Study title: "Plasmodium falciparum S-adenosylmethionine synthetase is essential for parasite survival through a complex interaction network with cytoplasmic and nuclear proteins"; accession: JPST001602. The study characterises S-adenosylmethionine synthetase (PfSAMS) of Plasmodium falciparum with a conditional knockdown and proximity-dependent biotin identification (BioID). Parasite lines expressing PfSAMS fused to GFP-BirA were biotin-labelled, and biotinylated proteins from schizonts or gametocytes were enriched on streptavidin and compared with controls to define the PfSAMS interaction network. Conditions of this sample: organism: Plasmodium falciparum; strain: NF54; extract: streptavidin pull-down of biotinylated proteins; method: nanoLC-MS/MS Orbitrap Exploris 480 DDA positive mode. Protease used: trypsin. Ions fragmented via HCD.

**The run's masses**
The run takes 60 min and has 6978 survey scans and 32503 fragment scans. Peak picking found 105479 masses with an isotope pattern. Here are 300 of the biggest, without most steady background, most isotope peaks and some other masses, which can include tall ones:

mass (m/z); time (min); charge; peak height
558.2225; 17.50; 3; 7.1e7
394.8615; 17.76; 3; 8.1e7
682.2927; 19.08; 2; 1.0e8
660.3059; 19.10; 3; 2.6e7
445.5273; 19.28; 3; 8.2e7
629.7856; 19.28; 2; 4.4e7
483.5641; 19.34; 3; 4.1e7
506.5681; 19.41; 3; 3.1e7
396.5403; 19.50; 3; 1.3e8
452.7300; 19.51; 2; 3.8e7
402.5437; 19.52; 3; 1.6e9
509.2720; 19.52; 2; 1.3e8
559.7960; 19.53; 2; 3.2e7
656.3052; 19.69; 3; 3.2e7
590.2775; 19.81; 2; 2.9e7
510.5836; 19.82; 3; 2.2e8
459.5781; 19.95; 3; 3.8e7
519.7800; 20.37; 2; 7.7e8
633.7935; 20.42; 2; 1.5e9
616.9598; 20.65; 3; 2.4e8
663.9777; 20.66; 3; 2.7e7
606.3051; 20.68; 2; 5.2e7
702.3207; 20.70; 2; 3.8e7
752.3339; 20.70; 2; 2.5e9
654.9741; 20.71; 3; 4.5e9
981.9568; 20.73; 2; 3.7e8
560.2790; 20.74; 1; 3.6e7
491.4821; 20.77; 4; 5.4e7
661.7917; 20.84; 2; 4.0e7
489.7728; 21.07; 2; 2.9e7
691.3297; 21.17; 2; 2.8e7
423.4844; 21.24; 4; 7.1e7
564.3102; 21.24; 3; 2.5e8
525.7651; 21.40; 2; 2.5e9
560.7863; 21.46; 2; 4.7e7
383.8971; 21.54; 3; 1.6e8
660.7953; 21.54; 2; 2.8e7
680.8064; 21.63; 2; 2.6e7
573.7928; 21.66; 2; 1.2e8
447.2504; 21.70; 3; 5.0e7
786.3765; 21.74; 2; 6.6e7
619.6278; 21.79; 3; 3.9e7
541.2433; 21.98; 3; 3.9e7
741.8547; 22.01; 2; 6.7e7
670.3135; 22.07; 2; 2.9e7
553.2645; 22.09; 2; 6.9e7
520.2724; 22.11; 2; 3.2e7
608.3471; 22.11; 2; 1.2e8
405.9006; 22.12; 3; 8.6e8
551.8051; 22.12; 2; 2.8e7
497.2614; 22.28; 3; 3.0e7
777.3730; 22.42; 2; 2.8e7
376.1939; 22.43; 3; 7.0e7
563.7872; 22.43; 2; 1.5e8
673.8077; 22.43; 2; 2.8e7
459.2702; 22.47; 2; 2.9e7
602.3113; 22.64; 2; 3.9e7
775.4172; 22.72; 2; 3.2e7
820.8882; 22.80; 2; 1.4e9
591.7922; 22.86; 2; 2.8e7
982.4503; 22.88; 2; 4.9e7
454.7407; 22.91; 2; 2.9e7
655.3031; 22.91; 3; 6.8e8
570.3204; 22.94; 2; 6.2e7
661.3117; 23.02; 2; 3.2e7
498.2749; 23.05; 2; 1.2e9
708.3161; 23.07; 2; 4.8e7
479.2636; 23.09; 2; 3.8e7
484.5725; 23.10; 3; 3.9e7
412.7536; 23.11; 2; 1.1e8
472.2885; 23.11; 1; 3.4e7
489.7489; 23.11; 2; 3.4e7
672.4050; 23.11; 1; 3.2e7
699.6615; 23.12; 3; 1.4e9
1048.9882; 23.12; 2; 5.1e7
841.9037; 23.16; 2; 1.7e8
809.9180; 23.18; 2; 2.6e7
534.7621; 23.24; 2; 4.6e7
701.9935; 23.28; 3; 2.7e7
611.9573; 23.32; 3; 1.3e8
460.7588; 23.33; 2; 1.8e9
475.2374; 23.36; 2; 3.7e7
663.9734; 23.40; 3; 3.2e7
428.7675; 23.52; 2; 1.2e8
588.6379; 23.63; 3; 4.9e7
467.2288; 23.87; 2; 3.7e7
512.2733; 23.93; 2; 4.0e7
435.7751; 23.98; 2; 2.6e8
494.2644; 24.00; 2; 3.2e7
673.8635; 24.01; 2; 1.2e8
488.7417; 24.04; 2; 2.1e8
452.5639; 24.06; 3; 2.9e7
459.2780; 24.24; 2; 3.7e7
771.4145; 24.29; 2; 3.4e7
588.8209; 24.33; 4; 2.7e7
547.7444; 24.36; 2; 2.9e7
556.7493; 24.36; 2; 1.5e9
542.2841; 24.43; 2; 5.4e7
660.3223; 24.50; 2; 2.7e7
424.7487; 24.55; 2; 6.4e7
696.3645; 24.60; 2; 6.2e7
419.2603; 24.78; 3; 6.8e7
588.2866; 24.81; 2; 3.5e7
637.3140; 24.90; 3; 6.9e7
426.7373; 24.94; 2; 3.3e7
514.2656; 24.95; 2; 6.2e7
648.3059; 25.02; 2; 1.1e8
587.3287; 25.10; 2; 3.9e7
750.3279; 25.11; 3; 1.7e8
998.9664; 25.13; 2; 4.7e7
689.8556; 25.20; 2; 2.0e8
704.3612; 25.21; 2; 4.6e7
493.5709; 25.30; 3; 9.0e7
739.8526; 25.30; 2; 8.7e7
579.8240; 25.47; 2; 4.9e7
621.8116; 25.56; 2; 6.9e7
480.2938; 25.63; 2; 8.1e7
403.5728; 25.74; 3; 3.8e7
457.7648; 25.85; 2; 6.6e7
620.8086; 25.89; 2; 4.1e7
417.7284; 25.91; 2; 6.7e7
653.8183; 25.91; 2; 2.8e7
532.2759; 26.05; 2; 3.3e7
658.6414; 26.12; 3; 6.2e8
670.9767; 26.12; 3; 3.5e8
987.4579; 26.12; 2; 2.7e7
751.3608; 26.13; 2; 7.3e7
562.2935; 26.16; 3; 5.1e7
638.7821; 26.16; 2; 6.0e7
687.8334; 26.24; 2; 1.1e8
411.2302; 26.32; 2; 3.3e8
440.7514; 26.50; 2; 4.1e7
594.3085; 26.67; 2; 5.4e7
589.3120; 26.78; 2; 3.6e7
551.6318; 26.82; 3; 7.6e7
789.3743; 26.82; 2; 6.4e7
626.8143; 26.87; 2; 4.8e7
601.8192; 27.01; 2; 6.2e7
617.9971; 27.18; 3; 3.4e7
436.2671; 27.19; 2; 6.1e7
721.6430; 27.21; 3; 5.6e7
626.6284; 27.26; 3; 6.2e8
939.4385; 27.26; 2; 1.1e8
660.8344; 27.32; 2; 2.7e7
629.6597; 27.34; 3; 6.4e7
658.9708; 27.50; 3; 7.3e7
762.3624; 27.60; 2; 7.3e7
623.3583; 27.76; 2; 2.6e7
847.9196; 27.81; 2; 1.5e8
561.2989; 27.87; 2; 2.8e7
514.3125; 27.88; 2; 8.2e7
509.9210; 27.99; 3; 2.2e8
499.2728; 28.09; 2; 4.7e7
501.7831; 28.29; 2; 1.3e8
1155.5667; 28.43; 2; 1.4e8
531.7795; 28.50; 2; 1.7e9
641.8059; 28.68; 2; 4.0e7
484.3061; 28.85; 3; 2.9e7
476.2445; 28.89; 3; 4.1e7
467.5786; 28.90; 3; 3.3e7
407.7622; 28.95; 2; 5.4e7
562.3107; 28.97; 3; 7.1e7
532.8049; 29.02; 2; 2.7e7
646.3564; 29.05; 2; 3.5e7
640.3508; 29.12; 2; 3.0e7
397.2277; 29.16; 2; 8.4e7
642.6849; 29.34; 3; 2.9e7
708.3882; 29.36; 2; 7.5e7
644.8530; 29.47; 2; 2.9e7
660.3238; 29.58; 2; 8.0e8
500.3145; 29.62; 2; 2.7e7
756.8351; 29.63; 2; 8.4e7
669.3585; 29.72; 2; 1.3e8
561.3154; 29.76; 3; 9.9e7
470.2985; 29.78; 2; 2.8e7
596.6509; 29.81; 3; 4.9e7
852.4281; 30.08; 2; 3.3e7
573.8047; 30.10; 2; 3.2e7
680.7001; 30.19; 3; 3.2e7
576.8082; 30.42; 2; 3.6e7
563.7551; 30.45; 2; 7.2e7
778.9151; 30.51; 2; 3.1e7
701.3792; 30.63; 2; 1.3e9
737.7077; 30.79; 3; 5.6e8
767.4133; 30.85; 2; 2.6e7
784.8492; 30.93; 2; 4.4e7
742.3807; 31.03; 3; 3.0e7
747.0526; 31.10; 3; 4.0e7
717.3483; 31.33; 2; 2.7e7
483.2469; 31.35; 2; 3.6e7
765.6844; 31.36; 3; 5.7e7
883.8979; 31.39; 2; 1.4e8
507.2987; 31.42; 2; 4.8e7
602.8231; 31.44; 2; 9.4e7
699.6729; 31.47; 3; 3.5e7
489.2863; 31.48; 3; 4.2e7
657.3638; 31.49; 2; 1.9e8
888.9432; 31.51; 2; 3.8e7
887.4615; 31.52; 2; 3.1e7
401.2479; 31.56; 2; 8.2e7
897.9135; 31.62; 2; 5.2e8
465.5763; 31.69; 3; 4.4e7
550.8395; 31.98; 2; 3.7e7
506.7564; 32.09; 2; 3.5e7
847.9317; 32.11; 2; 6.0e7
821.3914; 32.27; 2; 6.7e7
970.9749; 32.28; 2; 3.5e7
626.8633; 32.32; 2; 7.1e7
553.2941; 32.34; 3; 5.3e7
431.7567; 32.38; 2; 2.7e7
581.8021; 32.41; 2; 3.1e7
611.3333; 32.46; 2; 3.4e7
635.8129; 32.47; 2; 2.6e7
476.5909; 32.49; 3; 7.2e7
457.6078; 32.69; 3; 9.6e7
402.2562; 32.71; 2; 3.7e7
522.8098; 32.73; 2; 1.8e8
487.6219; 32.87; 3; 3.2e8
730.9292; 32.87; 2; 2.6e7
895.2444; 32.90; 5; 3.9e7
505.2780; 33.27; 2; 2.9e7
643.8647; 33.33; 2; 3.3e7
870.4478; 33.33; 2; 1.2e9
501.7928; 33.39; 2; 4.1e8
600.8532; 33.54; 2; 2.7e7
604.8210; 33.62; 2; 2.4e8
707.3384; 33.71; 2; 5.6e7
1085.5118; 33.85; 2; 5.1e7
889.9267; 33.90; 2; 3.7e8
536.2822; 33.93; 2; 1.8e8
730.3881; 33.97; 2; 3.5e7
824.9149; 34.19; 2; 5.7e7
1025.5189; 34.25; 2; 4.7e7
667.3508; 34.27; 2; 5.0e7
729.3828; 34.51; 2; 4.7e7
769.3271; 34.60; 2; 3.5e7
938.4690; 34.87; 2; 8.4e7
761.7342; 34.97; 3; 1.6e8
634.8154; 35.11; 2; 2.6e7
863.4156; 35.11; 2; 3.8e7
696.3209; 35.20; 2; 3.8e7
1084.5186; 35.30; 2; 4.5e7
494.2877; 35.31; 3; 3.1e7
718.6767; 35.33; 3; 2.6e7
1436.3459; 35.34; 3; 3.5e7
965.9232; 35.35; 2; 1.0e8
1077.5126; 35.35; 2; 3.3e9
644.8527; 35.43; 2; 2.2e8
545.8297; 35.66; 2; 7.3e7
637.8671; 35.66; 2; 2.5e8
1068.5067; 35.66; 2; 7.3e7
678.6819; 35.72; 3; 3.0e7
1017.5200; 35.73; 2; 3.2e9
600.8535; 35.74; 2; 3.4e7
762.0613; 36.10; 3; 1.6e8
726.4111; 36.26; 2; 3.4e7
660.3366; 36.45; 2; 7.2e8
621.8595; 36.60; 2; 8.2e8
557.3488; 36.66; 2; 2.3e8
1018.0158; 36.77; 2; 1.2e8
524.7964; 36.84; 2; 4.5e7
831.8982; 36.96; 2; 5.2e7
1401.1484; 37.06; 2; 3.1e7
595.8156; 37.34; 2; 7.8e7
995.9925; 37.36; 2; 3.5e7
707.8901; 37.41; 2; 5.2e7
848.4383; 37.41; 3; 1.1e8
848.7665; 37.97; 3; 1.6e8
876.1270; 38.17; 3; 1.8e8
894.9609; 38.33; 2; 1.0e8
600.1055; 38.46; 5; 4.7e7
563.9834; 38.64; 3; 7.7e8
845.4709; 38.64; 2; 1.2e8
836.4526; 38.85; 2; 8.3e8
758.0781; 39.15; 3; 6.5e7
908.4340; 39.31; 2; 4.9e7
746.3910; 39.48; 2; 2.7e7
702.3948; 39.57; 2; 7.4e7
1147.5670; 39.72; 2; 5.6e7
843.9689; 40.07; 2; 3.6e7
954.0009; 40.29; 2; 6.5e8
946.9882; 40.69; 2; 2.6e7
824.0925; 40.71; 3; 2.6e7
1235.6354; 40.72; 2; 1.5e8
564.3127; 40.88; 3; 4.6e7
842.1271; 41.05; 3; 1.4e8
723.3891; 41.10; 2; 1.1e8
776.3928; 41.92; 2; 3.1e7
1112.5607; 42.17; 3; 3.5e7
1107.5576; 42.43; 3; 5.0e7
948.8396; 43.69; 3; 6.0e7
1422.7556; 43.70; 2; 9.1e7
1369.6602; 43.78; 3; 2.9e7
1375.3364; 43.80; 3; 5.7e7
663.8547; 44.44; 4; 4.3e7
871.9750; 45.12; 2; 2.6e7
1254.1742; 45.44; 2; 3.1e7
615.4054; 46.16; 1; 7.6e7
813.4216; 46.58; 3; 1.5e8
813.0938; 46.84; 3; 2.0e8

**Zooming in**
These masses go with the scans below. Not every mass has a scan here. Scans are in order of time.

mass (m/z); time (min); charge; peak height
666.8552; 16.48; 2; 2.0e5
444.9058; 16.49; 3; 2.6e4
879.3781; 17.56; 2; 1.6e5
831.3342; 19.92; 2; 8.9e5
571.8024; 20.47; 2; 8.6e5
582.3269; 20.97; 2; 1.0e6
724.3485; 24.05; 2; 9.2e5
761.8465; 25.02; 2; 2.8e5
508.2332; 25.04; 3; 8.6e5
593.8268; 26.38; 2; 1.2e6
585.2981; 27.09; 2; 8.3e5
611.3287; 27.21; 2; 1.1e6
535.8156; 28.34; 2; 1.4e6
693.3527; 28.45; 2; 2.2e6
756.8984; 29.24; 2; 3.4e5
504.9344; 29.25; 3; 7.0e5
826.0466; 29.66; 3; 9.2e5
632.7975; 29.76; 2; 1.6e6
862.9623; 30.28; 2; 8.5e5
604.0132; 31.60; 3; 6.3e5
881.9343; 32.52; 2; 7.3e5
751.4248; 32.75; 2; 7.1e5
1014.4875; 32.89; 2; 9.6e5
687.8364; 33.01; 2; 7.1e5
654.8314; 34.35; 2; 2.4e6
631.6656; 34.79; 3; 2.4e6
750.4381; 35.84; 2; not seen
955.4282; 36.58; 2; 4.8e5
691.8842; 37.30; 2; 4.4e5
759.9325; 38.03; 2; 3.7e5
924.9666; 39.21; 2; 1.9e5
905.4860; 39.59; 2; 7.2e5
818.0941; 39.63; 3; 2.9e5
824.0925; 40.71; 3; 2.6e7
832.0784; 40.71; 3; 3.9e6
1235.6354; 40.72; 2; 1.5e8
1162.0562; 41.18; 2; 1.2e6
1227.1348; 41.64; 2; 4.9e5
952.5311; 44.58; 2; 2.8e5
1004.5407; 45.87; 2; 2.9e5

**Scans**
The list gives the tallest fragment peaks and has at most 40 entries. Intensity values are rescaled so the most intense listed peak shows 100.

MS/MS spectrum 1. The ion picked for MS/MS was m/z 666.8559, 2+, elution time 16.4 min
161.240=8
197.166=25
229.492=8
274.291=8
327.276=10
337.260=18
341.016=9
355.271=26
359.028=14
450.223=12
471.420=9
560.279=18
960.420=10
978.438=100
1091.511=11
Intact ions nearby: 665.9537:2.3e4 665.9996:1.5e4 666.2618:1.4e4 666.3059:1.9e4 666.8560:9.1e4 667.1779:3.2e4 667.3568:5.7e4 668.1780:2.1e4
Sequence: KLIPNTSESESK
Confidence in the match: 0.90
Peak identities: 327.276 (a(3)), 337.260 (b(3)-H2O), 355.271 (b(3)), 450.223 (y(4)), 960.420 (y(9)-H2O), 978.438 (y(9)), 1091.511 (y(10))

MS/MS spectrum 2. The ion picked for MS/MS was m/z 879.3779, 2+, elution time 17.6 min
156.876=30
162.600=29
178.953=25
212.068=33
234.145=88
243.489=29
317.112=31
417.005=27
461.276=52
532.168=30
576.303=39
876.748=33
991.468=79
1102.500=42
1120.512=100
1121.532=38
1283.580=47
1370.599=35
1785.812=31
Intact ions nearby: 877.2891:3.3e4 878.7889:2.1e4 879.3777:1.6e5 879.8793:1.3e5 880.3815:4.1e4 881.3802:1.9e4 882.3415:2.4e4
Sequence: ASNDSYENSDVN[Deamidated]GAVSK
Confidence in the match: 0.90
Peak identities: 234.145 (y(2)), 317.112 (int(SND)), 461.276 (y(5)), 576.303 (y(6)), 991.468 (y(10)), 1102.500 (y(11)-H2O), 1120.512 (y(11)), 1283.580 (y(12)), 1370.599 (y(13))

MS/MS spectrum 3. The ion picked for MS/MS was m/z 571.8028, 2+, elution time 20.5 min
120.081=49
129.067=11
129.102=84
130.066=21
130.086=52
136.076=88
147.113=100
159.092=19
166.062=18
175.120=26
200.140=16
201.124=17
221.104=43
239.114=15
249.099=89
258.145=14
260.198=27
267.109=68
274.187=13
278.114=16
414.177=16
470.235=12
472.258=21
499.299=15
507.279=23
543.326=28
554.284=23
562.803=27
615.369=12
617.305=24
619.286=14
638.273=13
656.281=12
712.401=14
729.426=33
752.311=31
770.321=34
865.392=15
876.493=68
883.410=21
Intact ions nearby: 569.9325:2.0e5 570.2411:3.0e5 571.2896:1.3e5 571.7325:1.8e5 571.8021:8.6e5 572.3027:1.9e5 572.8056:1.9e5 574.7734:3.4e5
Sequence: EHFNQNLIK
Confidence in the match: 0.99
Peak identities: 120.081 (F immonium), 129.102 (y(1)-H2O), 130.086 (y(1)-NH3), 147.113 (y(1)), 239.114 (a(2)), 249.099 (b(2)-H2O), 260.198 (y(2)), 267.109 (b(2)), 414.177 (b(3)), 470.235 (int(NQNL)), 507.279 (y(8) 2+), 562.803 (p-H2O 2+), 638.273 (b(5)-H2O), 656.281 (b(5)), 712.401 (y(6)-NH3), 729.426 (y(6)), 752.311 (b(6)-H2O), 770.321 (b(6)), 865.392 (b(7)-H2O), 876.493 (y(7)), 883.410 (b(7))

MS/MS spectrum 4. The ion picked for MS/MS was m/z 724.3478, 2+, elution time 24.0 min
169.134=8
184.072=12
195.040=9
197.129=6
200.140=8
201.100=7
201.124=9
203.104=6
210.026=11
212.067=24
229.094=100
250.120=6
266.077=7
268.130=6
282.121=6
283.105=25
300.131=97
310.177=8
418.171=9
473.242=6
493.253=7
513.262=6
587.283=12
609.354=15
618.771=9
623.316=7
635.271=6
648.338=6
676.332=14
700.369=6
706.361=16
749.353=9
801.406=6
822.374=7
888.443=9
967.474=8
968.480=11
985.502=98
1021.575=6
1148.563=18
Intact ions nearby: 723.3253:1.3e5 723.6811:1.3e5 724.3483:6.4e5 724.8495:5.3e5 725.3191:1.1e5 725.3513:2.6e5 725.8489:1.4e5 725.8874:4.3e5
Sequence: NNAYPSTLNYYK
Confidence in the match: 0.99
Peak identities: 201.100 (a(2)), 212.067 (b(2)-NH3), 229.094 (b(2)), 282.121 (b(3)-H2O), 283.105 (b(3)-NH3), 300.131 (b(3)), 310.177 (y(2)), 473.242 (y(3)), 493.253 (y(8) 2+), 587.283 (y(4)), 676.332 (int(PSTLNY)), 700.369 (y(5)), 801.406 (y(6)), 888.443 (y(7)), 968.480 (y(8)-NH3), 985.502 (y(8)), 1148.563 (y(9))

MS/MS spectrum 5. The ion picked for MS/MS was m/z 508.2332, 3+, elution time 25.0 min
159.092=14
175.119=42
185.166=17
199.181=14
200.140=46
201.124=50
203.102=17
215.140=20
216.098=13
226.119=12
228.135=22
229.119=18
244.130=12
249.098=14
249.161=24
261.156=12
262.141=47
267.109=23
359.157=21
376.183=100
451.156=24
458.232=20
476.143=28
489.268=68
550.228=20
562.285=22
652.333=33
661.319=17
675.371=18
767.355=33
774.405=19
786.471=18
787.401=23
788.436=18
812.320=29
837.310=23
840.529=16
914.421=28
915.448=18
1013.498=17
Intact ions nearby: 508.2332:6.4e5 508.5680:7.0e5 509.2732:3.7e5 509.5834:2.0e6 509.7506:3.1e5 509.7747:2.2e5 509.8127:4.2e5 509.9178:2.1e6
Sequence: NEEHVFDYINDK
Confidence in the match: 0.99
Peak identities: 216.098 (a(2)), 244.130 (y(2)-H2O), 262.141 (y(2)), 359.157 (y(3)-NH3), 376.183 (y(3)), 489.268 (y(4)), 652.333 (y(5)), 767.355 (y(6)), 914.421 (y(7)), 1013.498 (y(8))

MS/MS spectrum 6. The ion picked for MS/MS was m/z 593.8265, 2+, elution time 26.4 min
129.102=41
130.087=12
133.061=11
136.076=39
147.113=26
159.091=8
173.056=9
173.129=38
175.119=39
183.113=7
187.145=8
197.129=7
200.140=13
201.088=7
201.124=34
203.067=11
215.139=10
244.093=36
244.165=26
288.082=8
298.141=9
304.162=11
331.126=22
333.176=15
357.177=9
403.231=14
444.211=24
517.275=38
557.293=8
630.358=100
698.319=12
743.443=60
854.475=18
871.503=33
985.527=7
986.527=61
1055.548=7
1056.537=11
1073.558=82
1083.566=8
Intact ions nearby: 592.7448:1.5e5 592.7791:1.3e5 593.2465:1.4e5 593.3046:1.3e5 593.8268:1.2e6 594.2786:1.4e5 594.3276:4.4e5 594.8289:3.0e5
Sequence: ISDQILNVER
Confidence in the match: 0.99
Peak identities: 173.129 (a(2)), 175.119 (y(1)), 183.113 (b(2)-H2O), 201.124 (b(2)), 203.067 (int(SD)), 244.093 (int(DQ)), 298.141 (b(3)-H2O), 304.162 (y(2)), 331.126 (int(SDQ)), 357.177 (int(DQI)), 403.231 (y(3)), 444.211 (b(4)), 517.275 (y(4)), 557.293 (b(5)), 630.358 (y(5)), 743.443 (y(6)), 854.475 (y(7)-NH3), 871.503 (y(7)), 986.527 (y(8)), 1055.548 (y(9)-H2O), 1056.537 (y(9)-NH3), 1073.558 (y(9))

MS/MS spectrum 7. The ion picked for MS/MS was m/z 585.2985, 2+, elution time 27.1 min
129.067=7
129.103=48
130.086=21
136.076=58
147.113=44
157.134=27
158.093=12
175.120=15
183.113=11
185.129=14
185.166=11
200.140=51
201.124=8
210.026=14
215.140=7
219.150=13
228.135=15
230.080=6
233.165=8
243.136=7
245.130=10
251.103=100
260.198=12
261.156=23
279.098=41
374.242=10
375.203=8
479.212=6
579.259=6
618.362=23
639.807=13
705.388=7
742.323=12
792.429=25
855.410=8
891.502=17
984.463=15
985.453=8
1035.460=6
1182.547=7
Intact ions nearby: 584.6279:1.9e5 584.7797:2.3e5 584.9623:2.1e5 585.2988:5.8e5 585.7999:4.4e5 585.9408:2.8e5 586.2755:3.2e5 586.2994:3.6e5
Sequence: DYVSSPFINK
Confidence in the match: 0.99
Peak identities: 129.103 (y(1)-H2O), 130.086 (y(1)-NH3), 136.076 (Y immonium), 147.113 (y(1)), 200.140 (int(IN-CO)), 228.135 (int(IN)), 245.130 (int(PF)), 251.103 (a(2)), 261.156 (y(2)), 279.098 (b(2)), 374.242 (y(3)), 375.203 (int(FIN)), 618.362 (y(5)), 705.388 (y(6)), 792.429 (y(7)), 891.502 (y(8))

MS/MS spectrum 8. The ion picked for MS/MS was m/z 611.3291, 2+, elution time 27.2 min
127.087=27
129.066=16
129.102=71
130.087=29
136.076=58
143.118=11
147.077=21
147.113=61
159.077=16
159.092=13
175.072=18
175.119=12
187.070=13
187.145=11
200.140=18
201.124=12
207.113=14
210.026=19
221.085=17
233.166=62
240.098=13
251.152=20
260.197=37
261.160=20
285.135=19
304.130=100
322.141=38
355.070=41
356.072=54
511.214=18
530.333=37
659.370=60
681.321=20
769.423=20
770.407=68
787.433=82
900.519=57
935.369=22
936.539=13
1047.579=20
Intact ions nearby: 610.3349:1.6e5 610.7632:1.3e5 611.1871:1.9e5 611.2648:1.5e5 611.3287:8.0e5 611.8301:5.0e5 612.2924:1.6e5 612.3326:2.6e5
Sequence: SSFIQEGNVLK
Confidence in the match: 0.99
Peak identities: 129.102 (y(1)-H2O), 130.087 (y(1)-NH3), 147.077 (a(2)), 147.113 (y(1)), 159.077 (int(EG-CO)), 175.072 (b(2)), 187.070 (int(EG)), 233.166 (int(FI-CO)), 260.197 (y(2)), 261.160 (int(FI)), 304.130 (b(3)-H2O), 322.141 (b(3)), 530.333 (y(5)), 659.370 (y(6)), 769.423 (y(7)-H2O), 770.407 (y(7)-NH3), 787.433 (y(7)), 900.519 (y(8)), 1047.579 (y(9))

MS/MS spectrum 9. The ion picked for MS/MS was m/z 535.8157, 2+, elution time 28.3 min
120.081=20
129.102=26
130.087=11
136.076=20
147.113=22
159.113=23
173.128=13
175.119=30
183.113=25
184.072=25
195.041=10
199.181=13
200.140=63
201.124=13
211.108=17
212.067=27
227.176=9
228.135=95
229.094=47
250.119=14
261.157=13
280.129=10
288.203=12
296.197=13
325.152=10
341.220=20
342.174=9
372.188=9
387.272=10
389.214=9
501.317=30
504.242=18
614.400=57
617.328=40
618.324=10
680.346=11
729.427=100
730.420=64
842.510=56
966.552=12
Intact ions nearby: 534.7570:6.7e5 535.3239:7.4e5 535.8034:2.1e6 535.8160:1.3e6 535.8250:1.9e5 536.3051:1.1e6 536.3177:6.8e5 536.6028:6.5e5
Sequence: LNILLDQNK
Confidence in the match: 0.99
Peak identities: 129.102 (y(1)-H2O), 130.087 (y(1)-NH3), 147.113 (y(1)), 200.140 (a(2)), 211.108 (b(2)-NH3), 228.135 (b(2)), 261.157 (y(2)), 341.220 (b(3)), 372.188 (y(3)-NH3), 389.214 (y(3)), 504.242 (y(4)), 617.328 (y(5)), 730.420 (y(6))
Likely co-fragmented peptide: NNLDLNVIR (2+), giving 175.119 (y(1)), 229.094 (b(2)), 288.203 (y(2)), 387.272 (y(3)), 501.317 (y(4)), 614.400 (y(5)), 729.427 (y(6)), 842.510 (y(7))

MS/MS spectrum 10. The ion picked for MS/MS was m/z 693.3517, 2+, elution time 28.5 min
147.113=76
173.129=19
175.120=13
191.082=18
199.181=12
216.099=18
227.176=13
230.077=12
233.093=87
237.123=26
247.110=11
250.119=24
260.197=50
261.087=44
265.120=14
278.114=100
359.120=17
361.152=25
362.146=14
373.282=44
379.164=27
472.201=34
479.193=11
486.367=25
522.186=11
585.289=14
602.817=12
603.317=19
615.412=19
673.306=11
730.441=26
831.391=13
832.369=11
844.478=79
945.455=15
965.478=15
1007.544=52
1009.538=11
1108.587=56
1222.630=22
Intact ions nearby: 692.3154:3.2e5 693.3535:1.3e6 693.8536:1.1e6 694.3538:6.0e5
Sequence: YNTYNDEILLK
Confidence in the match: 0.99
Peak identities: 147.113 (y(1)), 199.181 (int(IL-CO)), 216.099 (int(NT)), 227.176 (int(IL)), 230.077 (int(ND)), 237.123 (int(TY-CO)), 247.110 (int(TY-H2O)), 250.119 (a(2)), 260.197 (y(2)), 261.087 (b(2)-NH3), 265.120 (int(TY)), 278.114 (b(2)), 359.120 (int(NDE)), 361.152 (b(3)-H2O), 373.282 (y(3)), 379.164 (b(3)), 472.201 (int(NDEI)), 486.367 (y(4)), 522.186 (int(YNDE)), 602.817 (y(10)-H2O 2+), 603.317 (y(10)-H2O 2+ isotope), 615.412 (y(5)), 730.441 (y(6)), 844.478 (y(7)), 1007.544 (y(8)), 1108.587 (y(9)), 1222.630 (y(10))

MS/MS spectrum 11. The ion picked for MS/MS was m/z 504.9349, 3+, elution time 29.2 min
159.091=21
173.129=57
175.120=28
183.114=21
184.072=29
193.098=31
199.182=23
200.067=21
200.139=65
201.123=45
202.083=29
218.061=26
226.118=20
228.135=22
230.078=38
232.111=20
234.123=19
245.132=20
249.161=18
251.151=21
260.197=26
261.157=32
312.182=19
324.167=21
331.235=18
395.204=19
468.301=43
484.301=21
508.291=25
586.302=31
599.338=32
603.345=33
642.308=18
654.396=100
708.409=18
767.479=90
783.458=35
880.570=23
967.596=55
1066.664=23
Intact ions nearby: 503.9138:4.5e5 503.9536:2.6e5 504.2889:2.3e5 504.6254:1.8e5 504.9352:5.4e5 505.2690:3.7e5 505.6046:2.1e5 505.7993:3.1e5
Sequence: NDGC[Carbamidomethyl]VSLLSVHALK
Confidence in the match: 0.99
Peak identities: 202.083 (a(2)), 230.078 (b(2)), 260.197 (y(2)), 324.167 (int(SVH)), 331.235 (y(3)), 395.204 (int(SVHA)), 484.301 (y(9) 2+), 654.396 (y(6)), 767.479 (y(7)), 880.570 (y(8)), 967.596 (y(9)), 1066.664 (y(10))

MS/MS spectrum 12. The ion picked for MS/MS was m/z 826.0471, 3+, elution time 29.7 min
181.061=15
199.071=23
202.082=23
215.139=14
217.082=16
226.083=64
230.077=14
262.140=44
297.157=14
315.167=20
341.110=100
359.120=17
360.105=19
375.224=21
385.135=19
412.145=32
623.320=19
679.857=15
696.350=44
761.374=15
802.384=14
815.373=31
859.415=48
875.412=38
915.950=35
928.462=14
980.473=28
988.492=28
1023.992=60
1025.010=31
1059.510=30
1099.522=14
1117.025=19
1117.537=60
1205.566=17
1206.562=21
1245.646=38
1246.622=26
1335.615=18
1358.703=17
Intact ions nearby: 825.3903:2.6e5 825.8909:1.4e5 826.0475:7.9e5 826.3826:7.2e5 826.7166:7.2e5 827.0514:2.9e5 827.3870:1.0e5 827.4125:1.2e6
Sequence: ENDASEIDEDIKEINEQEIDK
Confidence in the match: 0.99
Peak identities: 199.071 (int(SE-H2O)), 202.082 (int(ND-CO)), 217.082 (int(SE)), 226.083 (b(2)-H2O), 230.077 (int(ND)), 262.140 (y(2)), 341.110 (b(3)-H2O), 359.120 (b(3)), 360.105 (int(DED)), 375.224 (y(3)), 412.145 (b(4)-H2O), 623.320 (y(10) 2+), 679.857 (y(11) 2+), 761.374 (y(6)), 859.415 (y(14) 2+), 875.412 (y(7)), 915.950 (y(15) 2+), 980.473 (y(16) 2+), 988.492 (y(8)), 1023.992 (y(17) 2+), 1059.510 (y(18) 2+), 1099.522 (y(9)-H2O), 1117.025 (y(19) 2+), 1117.537 (y(9)), 1245.646 (y(10)), 1358.703 (y(11))

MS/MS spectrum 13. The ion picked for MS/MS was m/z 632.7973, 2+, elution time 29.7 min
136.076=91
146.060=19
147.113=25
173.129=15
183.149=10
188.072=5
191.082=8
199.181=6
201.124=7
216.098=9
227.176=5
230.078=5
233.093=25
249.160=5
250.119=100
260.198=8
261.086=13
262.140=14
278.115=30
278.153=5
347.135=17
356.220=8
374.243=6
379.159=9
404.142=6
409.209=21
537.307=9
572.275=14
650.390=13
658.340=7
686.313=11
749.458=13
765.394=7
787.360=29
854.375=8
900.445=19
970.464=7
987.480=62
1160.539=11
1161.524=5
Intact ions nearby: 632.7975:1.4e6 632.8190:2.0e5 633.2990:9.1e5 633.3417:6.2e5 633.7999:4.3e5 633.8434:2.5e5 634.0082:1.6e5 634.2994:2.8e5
Sequence: NYSLTNYFDK
Confidence in the match: 0.99
Peak identities: 136.076 (Y immonium), 147.113 (y(1)), 173.129 (int(SL-CO)), 201.124 (int(SL)), 216.098 (int(TN)), 250.119 (a(2)), 261.086 (b(2)-NH3), 262.140 (y(2)), 278.115 (b(2)), 347.135 (b(3)-H2O), 379.159 (int(TNY)), 409.209 (y(3)), 572.275 (y(4)), 686.313 (y(5)), 787.360 (y(6)), 900.445 (y(7)), 970.464 (y(8)-NH3), 987.480 (y(8))

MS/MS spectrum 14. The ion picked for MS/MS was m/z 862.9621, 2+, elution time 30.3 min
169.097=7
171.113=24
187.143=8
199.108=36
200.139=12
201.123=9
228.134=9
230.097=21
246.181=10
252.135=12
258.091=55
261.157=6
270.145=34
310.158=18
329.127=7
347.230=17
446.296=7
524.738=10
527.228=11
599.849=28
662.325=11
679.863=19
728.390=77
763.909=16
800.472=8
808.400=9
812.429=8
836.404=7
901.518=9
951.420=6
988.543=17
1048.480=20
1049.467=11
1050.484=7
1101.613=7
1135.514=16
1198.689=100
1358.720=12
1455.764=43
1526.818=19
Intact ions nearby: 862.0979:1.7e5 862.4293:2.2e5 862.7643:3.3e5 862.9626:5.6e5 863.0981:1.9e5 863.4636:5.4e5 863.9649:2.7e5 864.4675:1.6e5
Sequence: TPAPC[Carbamidomethyl]PLSTK[Biotin]VTVK
Confidence in the match: 0.90
Peak identities: 169.097 (int(PA)), 171.113 (a(2)), 199.108 (b(2)), 201.123 (int(LS)), 230.097 (int(PC[Carbamidomethyl]-CO)), 246.181 (y(2)), 252.135 (b(3)-H2O), 258.091 (int(PC[Carbamidomethyl])), 270.145 (b(3)), 329.127 (int(APC[Carbamidomethyl])), 347.230 (y(3)), 446.296 (y(4)), 527.228 (b(5)), 599.849 (y(9) 2+), 679.863 (y(10) 2+), 728.390 (y(11) 2+), 763.909 (y(12) 2+), 800.472 (y(5)), 812.429 (y(13) 2+), 901.518 (y(6)), 988.543 (y(7)), 1198.689 (y(9)), 1358.720 (y(10)), 1455.764 (y(11)), 1526.818 (y(12))

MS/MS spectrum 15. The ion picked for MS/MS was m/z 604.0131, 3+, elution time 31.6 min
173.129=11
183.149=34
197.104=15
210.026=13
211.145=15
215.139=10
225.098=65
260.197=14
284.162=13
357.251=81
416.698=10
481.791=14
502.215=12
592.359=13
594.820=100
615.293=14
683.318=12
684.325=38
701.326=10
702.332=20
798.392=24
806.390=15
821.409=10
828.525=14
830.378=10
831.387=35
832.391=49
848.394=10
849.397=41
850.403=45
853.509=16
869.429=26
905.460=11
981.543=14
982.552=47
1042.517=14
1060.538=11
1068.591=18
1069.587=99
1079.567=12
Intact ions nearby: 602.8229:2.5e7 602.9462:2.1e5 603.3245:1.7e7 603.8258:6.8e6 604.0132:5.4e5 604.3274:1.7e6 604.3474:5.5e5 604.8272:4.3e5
Sequence: [Gln->pyro-Glu]-QPHPLQNAIEITIKPK
Confidence in the match: 0.60
Peak identities: 798.392 (b(7)), 828.525 (y(7)), 869.429 (b(8))

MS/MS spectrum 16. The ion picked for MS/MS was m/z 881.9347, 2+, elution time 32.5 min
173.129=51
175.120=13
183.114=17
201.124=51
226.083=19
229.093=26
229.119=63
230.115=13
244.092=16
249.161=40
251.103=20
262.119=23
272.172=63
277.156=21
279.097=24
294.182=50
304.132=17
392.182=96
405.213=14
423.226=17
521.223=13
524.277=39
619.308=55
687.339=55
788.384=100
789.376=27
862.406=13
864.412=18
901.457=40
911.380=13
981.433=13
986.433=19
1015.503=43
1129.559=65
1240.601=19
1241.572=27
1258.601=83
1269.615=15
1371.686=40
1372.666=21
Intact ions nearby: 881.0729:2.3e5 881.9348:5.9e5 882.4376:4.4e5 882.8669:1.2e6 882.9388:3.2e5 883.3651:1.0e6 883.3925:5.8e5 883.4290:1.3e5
Sequence: IDYLENNITYTEFK
Confidence in the match: 0.99
Peak identities: 201.124 (a(2)), 226.083 (int(EN-H2O)), 229.093 (int(NN)), 229.119 (b(2)), 244.092 (int(EN)), 251.103 (int(DY-CO)), 277.156 (y(2)-NH3), 279.097 (int(DY)), 294.182 (y(2)), 392.182 (b(3)), 405.213 (y(3)-H2O), 423.226 (y(3)), 521.223 (int(DYLE)), 524.277 (y(4)), 687.339 (y(5)), 788.384 (y(6)), 862.406 (b(7)), 1015.503 (y(8)), 1129.559 (y(9)), 1240.601 (y(10)-H2O), 1241.572 (y(10)-NH3), 1258.601 (y(10)), 1371.686 (y(11))

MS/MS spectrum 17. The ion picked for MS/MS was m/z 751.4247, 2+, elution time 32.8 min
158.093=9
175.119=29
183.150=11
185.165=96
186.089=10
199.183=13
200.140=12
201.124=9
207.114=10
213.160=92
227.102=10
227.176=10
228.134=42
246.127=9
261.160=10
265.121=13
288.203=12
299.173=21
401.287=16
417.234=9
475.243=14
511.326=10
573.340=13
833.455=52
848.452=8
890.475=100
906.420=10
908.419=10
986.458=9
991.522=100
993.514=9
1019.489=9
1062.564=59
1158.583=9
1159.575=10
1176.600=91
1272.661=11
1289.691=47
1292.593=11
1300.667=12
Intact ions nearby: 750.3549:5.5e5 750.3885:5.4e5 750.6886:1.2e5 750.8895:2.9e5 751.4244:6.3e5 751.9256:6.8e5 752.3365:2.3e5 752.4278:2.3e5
Sequence: VIINATGPYGDIIR
Confidence in the match: 0.99
Peak identities: 158.093 (y(1)-NH3), 175.119 (y(1)), 185.165 (a(2)), 186.089 (int(NA)), 199.183 (int(II-CO)), 200.140 (int(IN-CO)), 213.160 (b(2)), 227.176 (int(II)), 228.134 (int(IN)), 288.203 (y(2)), 299.173 (int(INA)), 401.287 (y(3)), 417.234 (y(7) 2+), 511.326 (b(5)), 573.340 (y(5)), 833.455 (y(7)), 890.475 (y(8)), 991.522 (y(9)), 1062.564 (y(10)), 1158.583 (y(11)-H2O), 1159.575 (y(11)-NH3), 1176.600 (y(11)), 1272.661 (y(12)-NH3), 1289.691 (y(12))

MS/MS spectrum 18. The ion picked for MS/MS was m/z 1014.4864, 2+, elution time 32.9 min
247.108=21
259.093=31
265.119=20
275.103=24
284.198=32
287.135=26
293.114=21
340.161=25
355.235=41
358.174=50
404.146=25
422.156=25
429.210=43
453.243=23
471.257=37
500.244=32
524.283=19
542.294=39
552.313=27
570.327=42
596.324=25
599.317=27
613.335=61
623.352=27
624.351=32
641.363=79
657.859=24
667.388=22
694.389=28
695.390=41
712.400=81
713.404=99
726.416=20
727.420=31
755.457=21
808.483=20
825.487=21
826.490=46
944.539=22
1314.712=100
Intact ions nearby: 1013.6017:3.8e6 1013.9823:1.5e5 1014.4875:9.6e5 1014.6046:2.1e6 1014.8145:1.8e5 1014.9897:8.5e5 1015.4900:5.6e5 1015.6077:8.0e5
Sequence: EYEEYPC[Carbamidomethyl]INTQELIVK
Confidence in the match: 0.90
Peak identities: 265.119 (a(2)), 275.103 (b(2)-H2O), 293.114 (b(2)), 404.146 (b(3)-H2O), 422.156 (b(3)), 657.859 (y(11) 2+), 944.539 (y(8)), 1314.712 (y(11))

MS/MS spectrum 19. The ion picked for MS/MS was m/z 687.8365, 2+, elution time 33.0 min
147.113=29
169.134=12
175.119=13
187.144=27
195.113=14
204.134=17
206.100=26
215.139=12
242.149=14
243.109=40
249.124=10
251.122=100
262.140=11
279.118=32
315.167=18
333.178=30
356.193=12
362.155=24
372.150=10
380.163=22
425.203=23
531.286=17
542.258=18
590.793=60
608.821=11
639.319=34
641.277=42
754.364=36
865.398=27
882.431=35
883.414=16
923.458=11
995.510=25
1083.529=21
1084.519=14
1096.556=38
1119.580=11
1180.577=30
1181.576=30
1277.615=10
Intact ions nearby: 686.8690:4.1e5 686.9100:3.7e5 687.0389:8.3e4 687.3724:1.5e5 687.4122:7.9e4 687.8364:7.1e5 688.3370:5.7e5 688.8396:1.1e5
Sequence: MFTLQISEYDK
Confidence in the match: 0.99
Peak identities: 147.113 (y(1)), 187.144 (int(TL-CO)), 215.139 (int(TL)), 242.149 (int(LQ)), 249.124 (int(FT)), 251.122 (a(2)), 262.140 (y(2)), 279.118 (b(2)), 362.155 (b(3)-H2O), 380.163 (b(3)), 425.203 (y(3)), 641.277 (y(5)), 754.364 (y(6)), 865.398 (y(7)-NH3), 882.431 (y(7)), 995.510 (y(8)), 1096.556 (y(9))

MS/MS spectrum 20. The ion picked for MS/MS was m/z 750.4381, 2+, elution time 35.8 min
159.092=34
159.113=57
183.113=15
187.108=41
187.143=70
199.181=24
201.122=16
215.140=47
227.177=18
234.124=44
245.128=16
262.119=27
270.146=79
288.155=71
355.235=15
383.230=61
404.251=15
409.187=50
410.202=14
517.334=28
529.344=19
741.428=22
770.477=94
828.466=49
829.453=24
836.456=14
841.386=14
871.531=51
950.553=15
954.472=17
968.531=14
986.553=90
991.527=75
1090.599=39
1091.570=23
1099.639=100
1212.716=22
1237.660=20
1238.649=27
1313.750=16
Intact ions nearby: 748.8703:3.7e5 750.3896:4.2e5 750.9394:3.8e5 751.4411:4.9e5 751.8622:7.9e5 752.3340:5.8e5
Sequence: SVTIIDTPGVLSGIK
Confidence in the match: 0.99
Peak identities: 159.113 (a(2)), 183.113 (int(VT-H2O)), 187.108 (b(2)), 187.143 (int(TI-CO)), 199.181 (int(II-CO)), 201.122 (int(VT)), 215.140 (int(TI)), 227.177 (int(II)), 270.146 (b(3)-H2O), 288.155 (b(3)), 383.230 (b(4)-H2O), 404.251 (y(4)), 517.334 (y(5)), 741.428 (p-H2O 2+), 770.477 (y(8)), 871.531 (y(9)), 986.553 (y(10)), 1099.639 (y(11)), 1212.716 (y(12))

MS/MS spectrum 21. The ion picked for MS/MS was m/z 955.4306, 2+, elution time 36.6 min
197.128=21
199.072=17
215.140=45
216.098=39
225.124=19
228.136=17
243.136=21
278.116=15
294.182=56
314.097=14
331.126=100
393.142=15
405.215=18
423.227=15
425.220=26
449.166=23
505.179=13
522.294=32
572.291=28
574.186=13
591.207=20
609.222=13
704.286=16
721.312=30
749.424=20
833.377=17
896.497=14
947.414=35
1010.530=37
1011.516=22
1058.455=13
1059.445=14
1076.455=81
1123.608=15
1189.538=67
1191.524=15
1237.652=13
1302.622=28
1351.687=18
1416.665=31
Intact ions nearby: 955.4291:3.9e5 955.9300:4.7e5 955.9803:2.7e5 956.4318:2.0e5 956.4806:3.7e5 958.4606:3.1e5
Sequence: TNDYNLIENC[Carbamidomethyl]TFMFK
Confidence in the match: 0.99
Peak identities: 199.072 (b(2)-NH3), 216.098 (b(2)), 228.136 (int(NL)), 278.116 (int(YN)), 294.182 (y(2)), 314.097 (b(3)-NH3), 331.126 (b(3)), 393.142 (int(NDY)), 425.220 (y(3)), 572.291 (y(4)), 591.207 (b(5)-NH3), 704.286 (b(6)-NH3), 721.312 (b(6)), 833.377 (y(6)), 947.414 (y(7)), 1076.455 (y(8)), 1189.538 (y(9)), 1302.622 (y(10)), 1416.665 (y(11))
Likely co-fragmented peptide: EIESTNNLNFNIVEFK (2+), giving 243.136 (b(2)), 423.227 (y(3)), 522.294 (y(4)), 749.424 (y(6)), 1010.530 (y(8)), 1237.652 (y(10))

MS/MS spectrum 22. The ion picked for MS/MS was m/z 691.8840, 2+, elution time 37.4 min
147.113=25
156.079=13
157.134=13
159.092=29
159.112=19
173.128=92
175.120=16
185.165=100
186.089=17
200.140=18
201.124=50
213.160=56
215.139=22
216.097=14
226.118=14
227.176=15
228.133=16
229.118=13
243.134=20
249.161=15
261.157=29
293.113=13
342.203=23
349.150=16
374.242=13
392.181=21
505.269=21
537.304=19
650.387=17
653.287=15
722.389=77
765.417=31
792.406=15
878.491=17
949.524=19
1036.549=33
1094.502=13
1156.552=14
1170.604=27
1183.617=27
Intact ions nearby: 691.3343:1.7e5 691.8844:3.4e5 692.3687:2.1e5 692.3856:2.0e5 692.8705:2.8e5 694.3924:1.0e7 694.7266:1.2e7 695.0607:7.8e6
Sequence: VLEYLDLYLNK
Confidence in the match: 0.99
Peak identities: 147.113 (y(1)), 185.165 (a(2)), 213.160 (b(2)), 261.157 (y(2)), 342.203 (b(3)), 374.242 (y(3)), 392.181 (int(YLD)), 505.269 (b(4)), 537.304 (y(4)), 650.387 (y(5)), 765.417 (y(6)), 878.491 (y(7)), 1170.604 (y(9))

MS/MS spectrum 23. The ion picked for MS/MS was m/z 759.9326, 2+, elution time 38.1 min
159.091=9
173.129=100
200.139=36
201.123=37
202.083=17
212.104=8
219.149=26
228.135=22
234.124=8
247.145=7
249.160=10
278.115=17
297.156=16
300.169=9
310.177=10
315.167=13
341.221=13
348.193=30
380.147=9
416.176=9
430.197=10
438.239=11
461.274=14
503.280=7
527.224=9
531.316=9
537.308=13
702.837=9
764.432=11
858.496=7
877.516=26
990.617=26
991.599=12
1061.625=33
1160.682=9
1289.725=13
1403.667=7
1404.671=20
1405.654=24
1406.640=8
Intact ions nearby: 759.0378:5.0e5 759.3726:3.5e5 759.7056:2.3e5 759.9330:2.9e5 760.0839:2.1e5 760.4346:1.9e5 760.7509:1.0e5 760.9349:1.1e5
Sequence: VDSNILINIVQYK
Confidence in the match: 0.99
Peak identities: 310.177 (y(2)), 416.176 (b(4)), 438.239 (y(3)), 537.308 (y(4)), 764.432 (y(6)), 877.516 (y(7)), 990.617 (y(8))

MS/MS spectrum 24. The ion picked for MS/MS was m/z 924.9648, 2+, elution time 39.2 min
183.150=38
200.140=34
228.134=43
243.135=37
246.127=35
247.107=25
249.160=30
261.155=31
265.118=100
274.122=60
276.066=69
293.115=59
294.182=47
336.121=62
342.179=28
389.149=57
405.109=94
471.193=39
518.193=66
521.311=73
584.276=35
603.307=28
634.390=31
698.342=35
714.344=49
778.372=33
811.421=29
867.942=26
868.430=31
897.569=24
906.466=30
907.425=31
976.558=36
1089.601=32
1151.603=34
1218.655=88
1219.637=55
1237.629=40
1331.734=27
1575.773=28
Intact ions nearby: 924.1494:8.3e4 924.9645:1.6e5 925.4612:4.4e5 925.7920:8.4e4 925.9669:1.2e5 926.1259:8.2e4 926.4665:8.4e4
Sequence: IC[Carbamidomethyl]DEIENNNIINLFK
Confidence in the match: 0.99
Peak identities: 246.127 (a(2)), 274.122 (b(2)), 294.182 (y(2)), 342.179 (int(NNI)), 389.149 (b(3)), 405.109 (int(C[Carbamidomethyl]DE)), 518.193 (b(4)), 521.311 (y(4)), 634.390 (y(5)), 868.430 (y(14) 2+), 1089.601 (y(9)), 1218.655 (y(10)), 1331.734 (y(11)), 1575.773 (y(13))

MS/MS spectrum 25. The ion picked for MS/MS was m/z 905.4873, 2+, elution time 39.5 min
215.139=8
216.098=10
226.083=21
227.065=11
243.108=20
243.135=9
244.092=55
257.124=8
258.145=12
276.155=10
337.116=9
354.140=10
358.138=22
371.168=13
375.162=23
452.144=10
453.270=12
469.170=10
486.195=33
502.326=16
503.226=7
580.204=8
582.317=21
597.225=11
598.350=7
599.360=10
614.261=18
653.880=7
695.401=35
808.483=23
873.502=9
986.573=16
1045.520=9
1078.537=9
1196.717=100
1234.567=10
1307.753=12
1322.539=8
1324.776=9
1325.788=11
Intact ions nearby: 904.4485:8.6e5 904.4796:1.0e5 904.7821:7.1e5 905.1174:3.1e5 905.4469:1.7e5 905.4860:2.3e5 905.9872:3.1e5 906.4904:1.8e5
Sequence: DQNQQPILEEILIEK
Confidence in the match: 0.99
Peak identities: 215.139 (int(LE-CO)), 216.098 (a(2)), 226.083 (b(2)-H2O), 227.065 (b(2)-NH3), 243.108 (int(QN)), 243.135 (int(LE)), 244.092 (b(2)), 257.124 (int(QQ)), 258.145 (y(2)-H2O), 276.155 (y(2)), 358.138 (b(3)), 371.168 (int(QNQ)), 453.270 (int(PILE)), 469.170 (b(4)-NH3), 486.195 (b(4)), 502.326 (y(4)), 582.317 (int(PILEE)), 597.225 (b(5)-NH3), 614.261 (b(5)), 653.880 (y(11)-H2O 2+), 695.401 (int(PILEEI)), 873.502 (y(7)), 986.573 (y(8)), 1196.717 (y(10)), 1307.753 (y(11)-NH3), 1324.776 (y(11)), 1325.788 (y(11) isotope)

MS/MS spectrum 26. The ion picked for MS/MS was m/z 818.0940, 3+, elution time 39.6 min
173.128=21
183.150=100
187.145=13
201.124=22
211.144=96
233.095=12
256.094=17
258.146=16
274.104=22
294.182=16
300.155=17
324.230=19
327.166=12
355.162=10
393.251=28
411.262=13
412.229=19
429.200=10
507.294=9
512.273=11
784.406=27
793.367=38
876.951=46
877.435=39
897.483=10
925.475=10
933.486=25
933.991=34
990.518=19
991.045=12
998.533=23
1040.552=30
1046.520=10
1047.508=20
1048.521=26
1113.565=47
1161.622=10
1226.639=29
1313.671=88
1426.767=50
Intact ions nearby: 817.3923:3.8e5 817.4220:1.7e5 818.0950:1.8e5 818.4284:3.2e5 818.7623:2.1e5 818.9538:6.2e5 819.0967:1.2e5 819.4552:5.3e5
Sequence: GDTVTLIGEIDEDVDKNILHQK
Confidence in the match: 0.60
Peak identities: 256.094 (b(3)-H2O), 258.146 (y(2)-NH3), 274.104 (b(3)), 355.162 (b(4)-H2O), 412.229 (y(3)), 876.951 (y(15) 2+), 933.486 (y(16) 2+), 933.991 (y(16) 2+ isotope), 1040.552 (y(18) 2+), 1226.639 (p 2+)

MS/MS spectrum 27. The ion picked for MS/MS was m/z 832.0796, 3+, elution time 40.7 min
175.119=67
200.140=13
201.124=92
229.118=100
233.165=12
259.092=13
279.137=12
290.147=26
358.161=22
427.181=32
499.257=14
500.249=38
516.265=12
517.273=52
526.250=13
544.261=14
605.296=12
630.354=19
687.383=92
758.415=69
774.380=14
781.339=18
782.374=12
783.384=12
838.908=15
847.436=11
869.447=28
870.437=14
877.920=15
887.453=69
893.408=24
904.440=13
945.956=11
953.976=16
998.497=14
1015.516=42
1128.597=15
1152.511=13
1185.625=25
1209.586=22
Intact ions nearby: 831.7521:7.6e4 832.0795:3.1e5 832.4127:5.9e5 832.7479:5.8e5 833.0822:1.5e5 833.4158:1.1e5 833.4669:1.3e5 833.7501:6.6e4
Sequence: unidentified

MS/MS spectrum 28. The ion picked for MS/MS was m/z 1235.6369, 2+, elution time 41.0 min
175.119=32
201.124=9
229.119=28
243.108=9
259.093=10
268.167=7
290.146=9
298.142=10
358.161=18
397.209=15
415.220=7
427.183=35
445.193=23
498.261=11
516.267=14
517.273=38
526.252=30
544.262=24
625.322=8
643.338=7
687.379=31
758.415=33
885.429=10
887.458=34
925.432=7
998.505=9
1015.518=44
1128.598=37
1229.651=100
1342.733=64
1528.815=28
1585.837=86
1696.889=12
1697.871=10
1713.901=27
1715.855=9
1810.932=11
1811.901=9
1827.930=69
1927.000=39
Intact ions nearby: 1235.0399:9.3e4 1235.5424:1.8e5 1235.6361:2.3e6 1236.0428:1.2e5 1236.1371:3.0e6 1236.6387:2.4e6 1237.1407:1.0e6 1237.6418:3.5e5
Sequence: VEESVVNQGWITLQEAGINLDR
Confidence in the match: 0.99
Peak identities: 175.119 (y(1)), 201.124 (a(2)), 229.119 (b(2)), 243.108 (int(NQ)), 259.093 (int(EE)), 290.146 (y(2)), 358.161 (b(3)), 415.220 (int(ESVV)), 427.183 (b(4)-H2O), 445.193 (b(4)), 516.267 (a(5)), 517.273 (y(4)), 526.252 (b(5)-H2O), 544.262 (b(5)), 625.322 (b(6)-H2O), 687.379 (y(6)), 758.415 (y(7)), 885.429 (b(8)), 887.458 (y(8)), 925.432 (b(9)-NH3), 1015.518 (y(9)), 1128.598 (y(10)), 1229.651 (y(11)), 1342.733 (y(12)), 1528.815 (y(13)), 1585.837 (y(14)), 1713.901 (y(15)), 1827.930 (y(16)), 1927.000 (y(17))

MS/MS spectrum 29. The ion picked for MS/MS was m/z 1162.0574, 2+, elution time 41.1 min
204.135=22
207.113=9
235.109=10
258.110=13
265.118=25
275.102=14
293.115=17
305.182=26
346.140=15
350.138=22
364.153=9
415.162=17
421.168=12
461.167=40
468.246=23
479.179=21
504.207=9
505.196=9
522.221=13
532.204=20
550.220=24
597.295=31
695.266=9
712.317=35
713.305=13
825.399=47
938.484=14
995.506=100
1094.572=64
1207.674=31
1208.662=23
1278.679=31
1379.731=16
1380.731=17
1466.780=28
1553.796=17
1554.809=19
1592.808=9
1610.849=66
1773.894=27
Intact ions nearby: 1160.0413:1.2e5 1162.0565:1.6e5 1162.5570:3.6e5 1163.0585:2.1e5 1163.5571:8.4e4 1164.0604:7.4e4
Sequence: EYADAYGSSTAIVGILDEYTGK
Confidence in the match: 0.99
Peak identities: 204.135 (y(2)), 207.113 (int(YA-CO)), 235.109 (int(YA)), 258.110 (int(ADA)), 265.118 (a(2)), 275.102 (b(2)-H2O), 293.115 (b(2)), 305.182 (y(3)), 346.140 (b(3)-H2O), 350.138 (int(YAD)), 364.153 (b(3)), 461.167 (b(4)-H2O), 468.246 (y(4)), 479.179 (b(4)), 522.221 (a(5)), 532.204 (b(5)-H2O), 550.220 (b(5)), 597.295 (y(5)), 695.266 (b(6)-H2O), 712.317 (y(6)), 825.399 (y(7)), 938.484 (y(8)), 995.506 (y(9)), 1094.572 (y(10)), 1207.674 (y(11)), 1379.731 (y(13)), 1380.731 (y(13) isotope), 1466.780 (y(14)), 1553.796 (y(15)), 1554.809 (y(15) isotope), 1592.808 (y(16)-H2O), 1610.849 (y(16)), 1773.894 (y(17))

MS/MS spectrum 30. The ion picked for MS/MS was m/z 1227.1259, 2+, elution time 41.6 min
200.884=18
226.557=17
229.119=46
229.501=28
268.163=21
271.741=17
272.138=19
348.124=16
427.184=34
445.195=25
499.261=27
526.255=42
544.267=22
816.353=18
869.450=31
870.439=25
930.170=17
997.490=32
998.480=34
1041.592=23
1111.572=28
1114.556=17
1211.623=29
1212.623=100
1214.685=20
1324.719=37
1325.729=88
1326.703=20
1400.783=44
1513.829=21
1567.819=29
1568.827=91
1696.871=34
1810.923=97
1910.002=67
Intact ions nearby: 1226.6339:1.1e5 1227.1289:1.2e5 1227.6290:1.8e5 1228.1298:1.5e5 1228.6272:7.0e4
Compared with scan 28, the neutral mass is about 17.02 Da lighter. Shared peaks include that scan's b(2), b(4) and b(5). Shifted by that mass: that scan's y(8) to 870.439, y(9) to 998.480, y(10) to 1111.572, y(11) to 1212.623, y(12) to 1325.729.
Sequence: VEESVVNQGWITLQEAGIN[Ammonia-loss]LDR
Confidence in the match: 0.60
Peak identities: 229.119 (b(2)), 272.138 (y(2)-H2O), 427.184 (b(4)-H2O), 445.195 (b(4)), 526.255 (b(5)-H2O), 544.267 (b(5)), 870.439 (y(8)), 998.480 (y(9)), 1111.572 (y(10)), 1212.623 (y(11)), 1325.729 (y(12)), 1568.827 (y(14)), 1696.871 (y(15)), 1810.923 (y(16)), 1910.002 (y(17))

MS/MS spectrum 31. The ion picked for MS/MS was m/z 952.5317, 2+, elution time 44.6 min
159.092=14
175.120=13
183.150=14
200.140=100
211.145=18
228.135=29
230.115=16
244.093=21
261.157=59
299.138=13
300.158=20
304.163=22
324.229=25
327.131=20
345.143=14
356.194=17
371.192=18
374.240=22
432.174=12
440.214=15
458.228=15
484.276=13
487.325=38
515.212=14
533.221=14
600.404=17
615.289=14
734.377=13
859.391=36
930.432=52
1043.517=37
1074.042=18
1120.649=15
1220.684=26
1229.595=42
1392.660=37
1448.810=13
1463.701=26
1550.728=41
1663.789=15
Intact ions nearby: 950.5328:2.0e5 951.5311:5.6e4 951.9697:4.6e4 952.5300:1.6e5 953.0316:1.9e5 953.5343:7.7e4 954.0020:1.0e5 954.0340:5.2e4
Sequence: NIQTNITNELYILINK
Confidence in the match: 0.90
Peak identities: 200.140 (a(2)), 228.135 (b(2)), 261.157 (y(2)), 327.131 (int(TNE-H2O)), 345.143 (int(TNE)), 356.194 (b(3)), 374.240 (y(3)), 440.214 (b(4)-NH3), 458.228 (int(ITNE)), 487.325 (y(4)), 600.404 (y(5)), 1220.684 (y(10))

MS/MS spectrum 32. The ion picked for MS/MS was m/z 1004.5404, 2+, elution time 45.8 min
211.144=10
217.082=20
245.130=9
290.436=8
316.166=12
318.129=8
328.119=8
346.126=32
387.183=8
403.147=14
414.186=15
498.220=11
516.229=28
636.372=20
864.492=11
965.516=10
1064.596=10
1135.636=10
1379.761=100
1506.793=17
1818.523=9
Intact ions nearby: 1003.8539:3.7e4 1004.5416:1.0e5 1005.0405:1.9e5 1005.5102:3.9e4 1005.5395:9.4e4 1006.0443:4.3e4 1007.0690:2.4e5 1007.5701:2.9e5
Sequence: TDEIGIPFAVTIDFQTLK
Confidence in the match: 0.98
Peak identities: 211.144 (int(IP)), 217.082 (b(2)), 245.130 (int(PF)), 316.166 (int(PFA)), 318.129 (a(3)), 328.119 (b(3)-H2O), 346.126 (b(3)), 498.220 (b(5)-H2O), 516.229 (b(5)), 636.372 (y(5)), 864.492 (y(7)), 965.516 (y(8)), 1064.596 (y(9)), 1135.636 (y(10)), 1379.761 (y(12))

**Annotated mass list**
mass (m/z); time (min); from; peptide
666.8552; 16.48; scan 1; KLIPNTSESESK
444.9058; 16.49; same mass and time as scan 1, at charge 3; KLIPNTSESESK
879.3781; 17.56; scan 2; ASNDSYENSDVN[Deamidated]GAVSK
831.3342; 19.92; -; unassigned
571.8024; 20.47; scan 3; EHFNQNLIK
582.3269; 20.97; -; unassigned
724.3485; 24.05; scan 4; NNAYPSTLNYYK
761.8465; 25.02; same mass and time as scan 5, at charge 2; NEEHVFDYINDK
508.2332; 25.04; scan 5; NEEHVFDYINDK
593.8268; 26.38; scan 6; ISDQILNVER
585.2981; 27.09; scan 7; DYVSSPFINK
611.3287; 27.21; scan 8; SSFIQEGNVLK
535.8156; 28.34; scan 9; LNILLDQNK
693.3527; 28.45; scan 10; YNTYNDEILLK
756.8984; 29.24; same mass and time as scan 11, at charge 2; NDGC[Carbamidomethyl]VSLLSVHALK
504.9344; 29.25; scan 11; NDGC[Carbamidomethyl]VSLLSVHALK
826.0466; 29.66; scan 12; ENDASEIDEDIKEINEQEIDK
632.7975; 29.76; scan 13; NYSLTNYFDK
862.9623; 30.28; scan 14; TPAPC[Carbamidomethyl]PLSTK[Biotin]VTVK
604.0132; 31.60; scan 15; [Gln->pyro-Glu]-QPHPLQNAIEITIKPK (uncertain)
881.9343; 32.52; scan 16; IDYLENNITYTEFK
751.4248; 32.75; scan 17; VIINATGPYGDIIR
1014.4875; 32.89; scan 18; EYEEYPC[Carbamidomethyl]INTQELIVK
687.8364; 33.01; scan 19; MFTLQISEYDK
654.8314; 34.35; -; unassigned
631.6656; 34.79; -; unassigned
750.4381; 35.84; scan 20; SVTIIDTPGVLSGIK
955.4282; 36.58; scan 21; TNDYNLIENC[Carbamidomethyl]TFMFK
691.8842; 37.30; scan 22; VLEYLDLYLNK
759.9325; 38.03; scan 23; VDSNILINIVQYK
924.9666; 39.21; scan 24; IC[Carbamidomethyl]DEIENNNIINLFK
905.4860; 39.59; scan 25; DQNQQPILEEILIEK
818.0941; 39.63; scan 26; GDTVTLIGEIDEDVDKNILHQK (uncertain)
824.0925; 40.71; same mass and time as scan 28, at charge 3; VEESVVNQGWITLQEAGINLDR
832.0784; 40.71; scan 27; unassigned
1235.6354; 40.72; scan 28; VEESVVNQGWITLQEAGINLDR
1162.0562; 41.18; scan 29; EYADAYGSSTAIVGILDEYTGK
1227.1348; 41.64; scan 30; VEESVVNQGWITLQEAGIN[Ammonia-loss]LDR (uncertain)
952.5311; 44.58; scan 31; NIQTNITNELYILINK
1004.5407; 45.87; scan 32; TDEIGIPFAVTIDFQTLK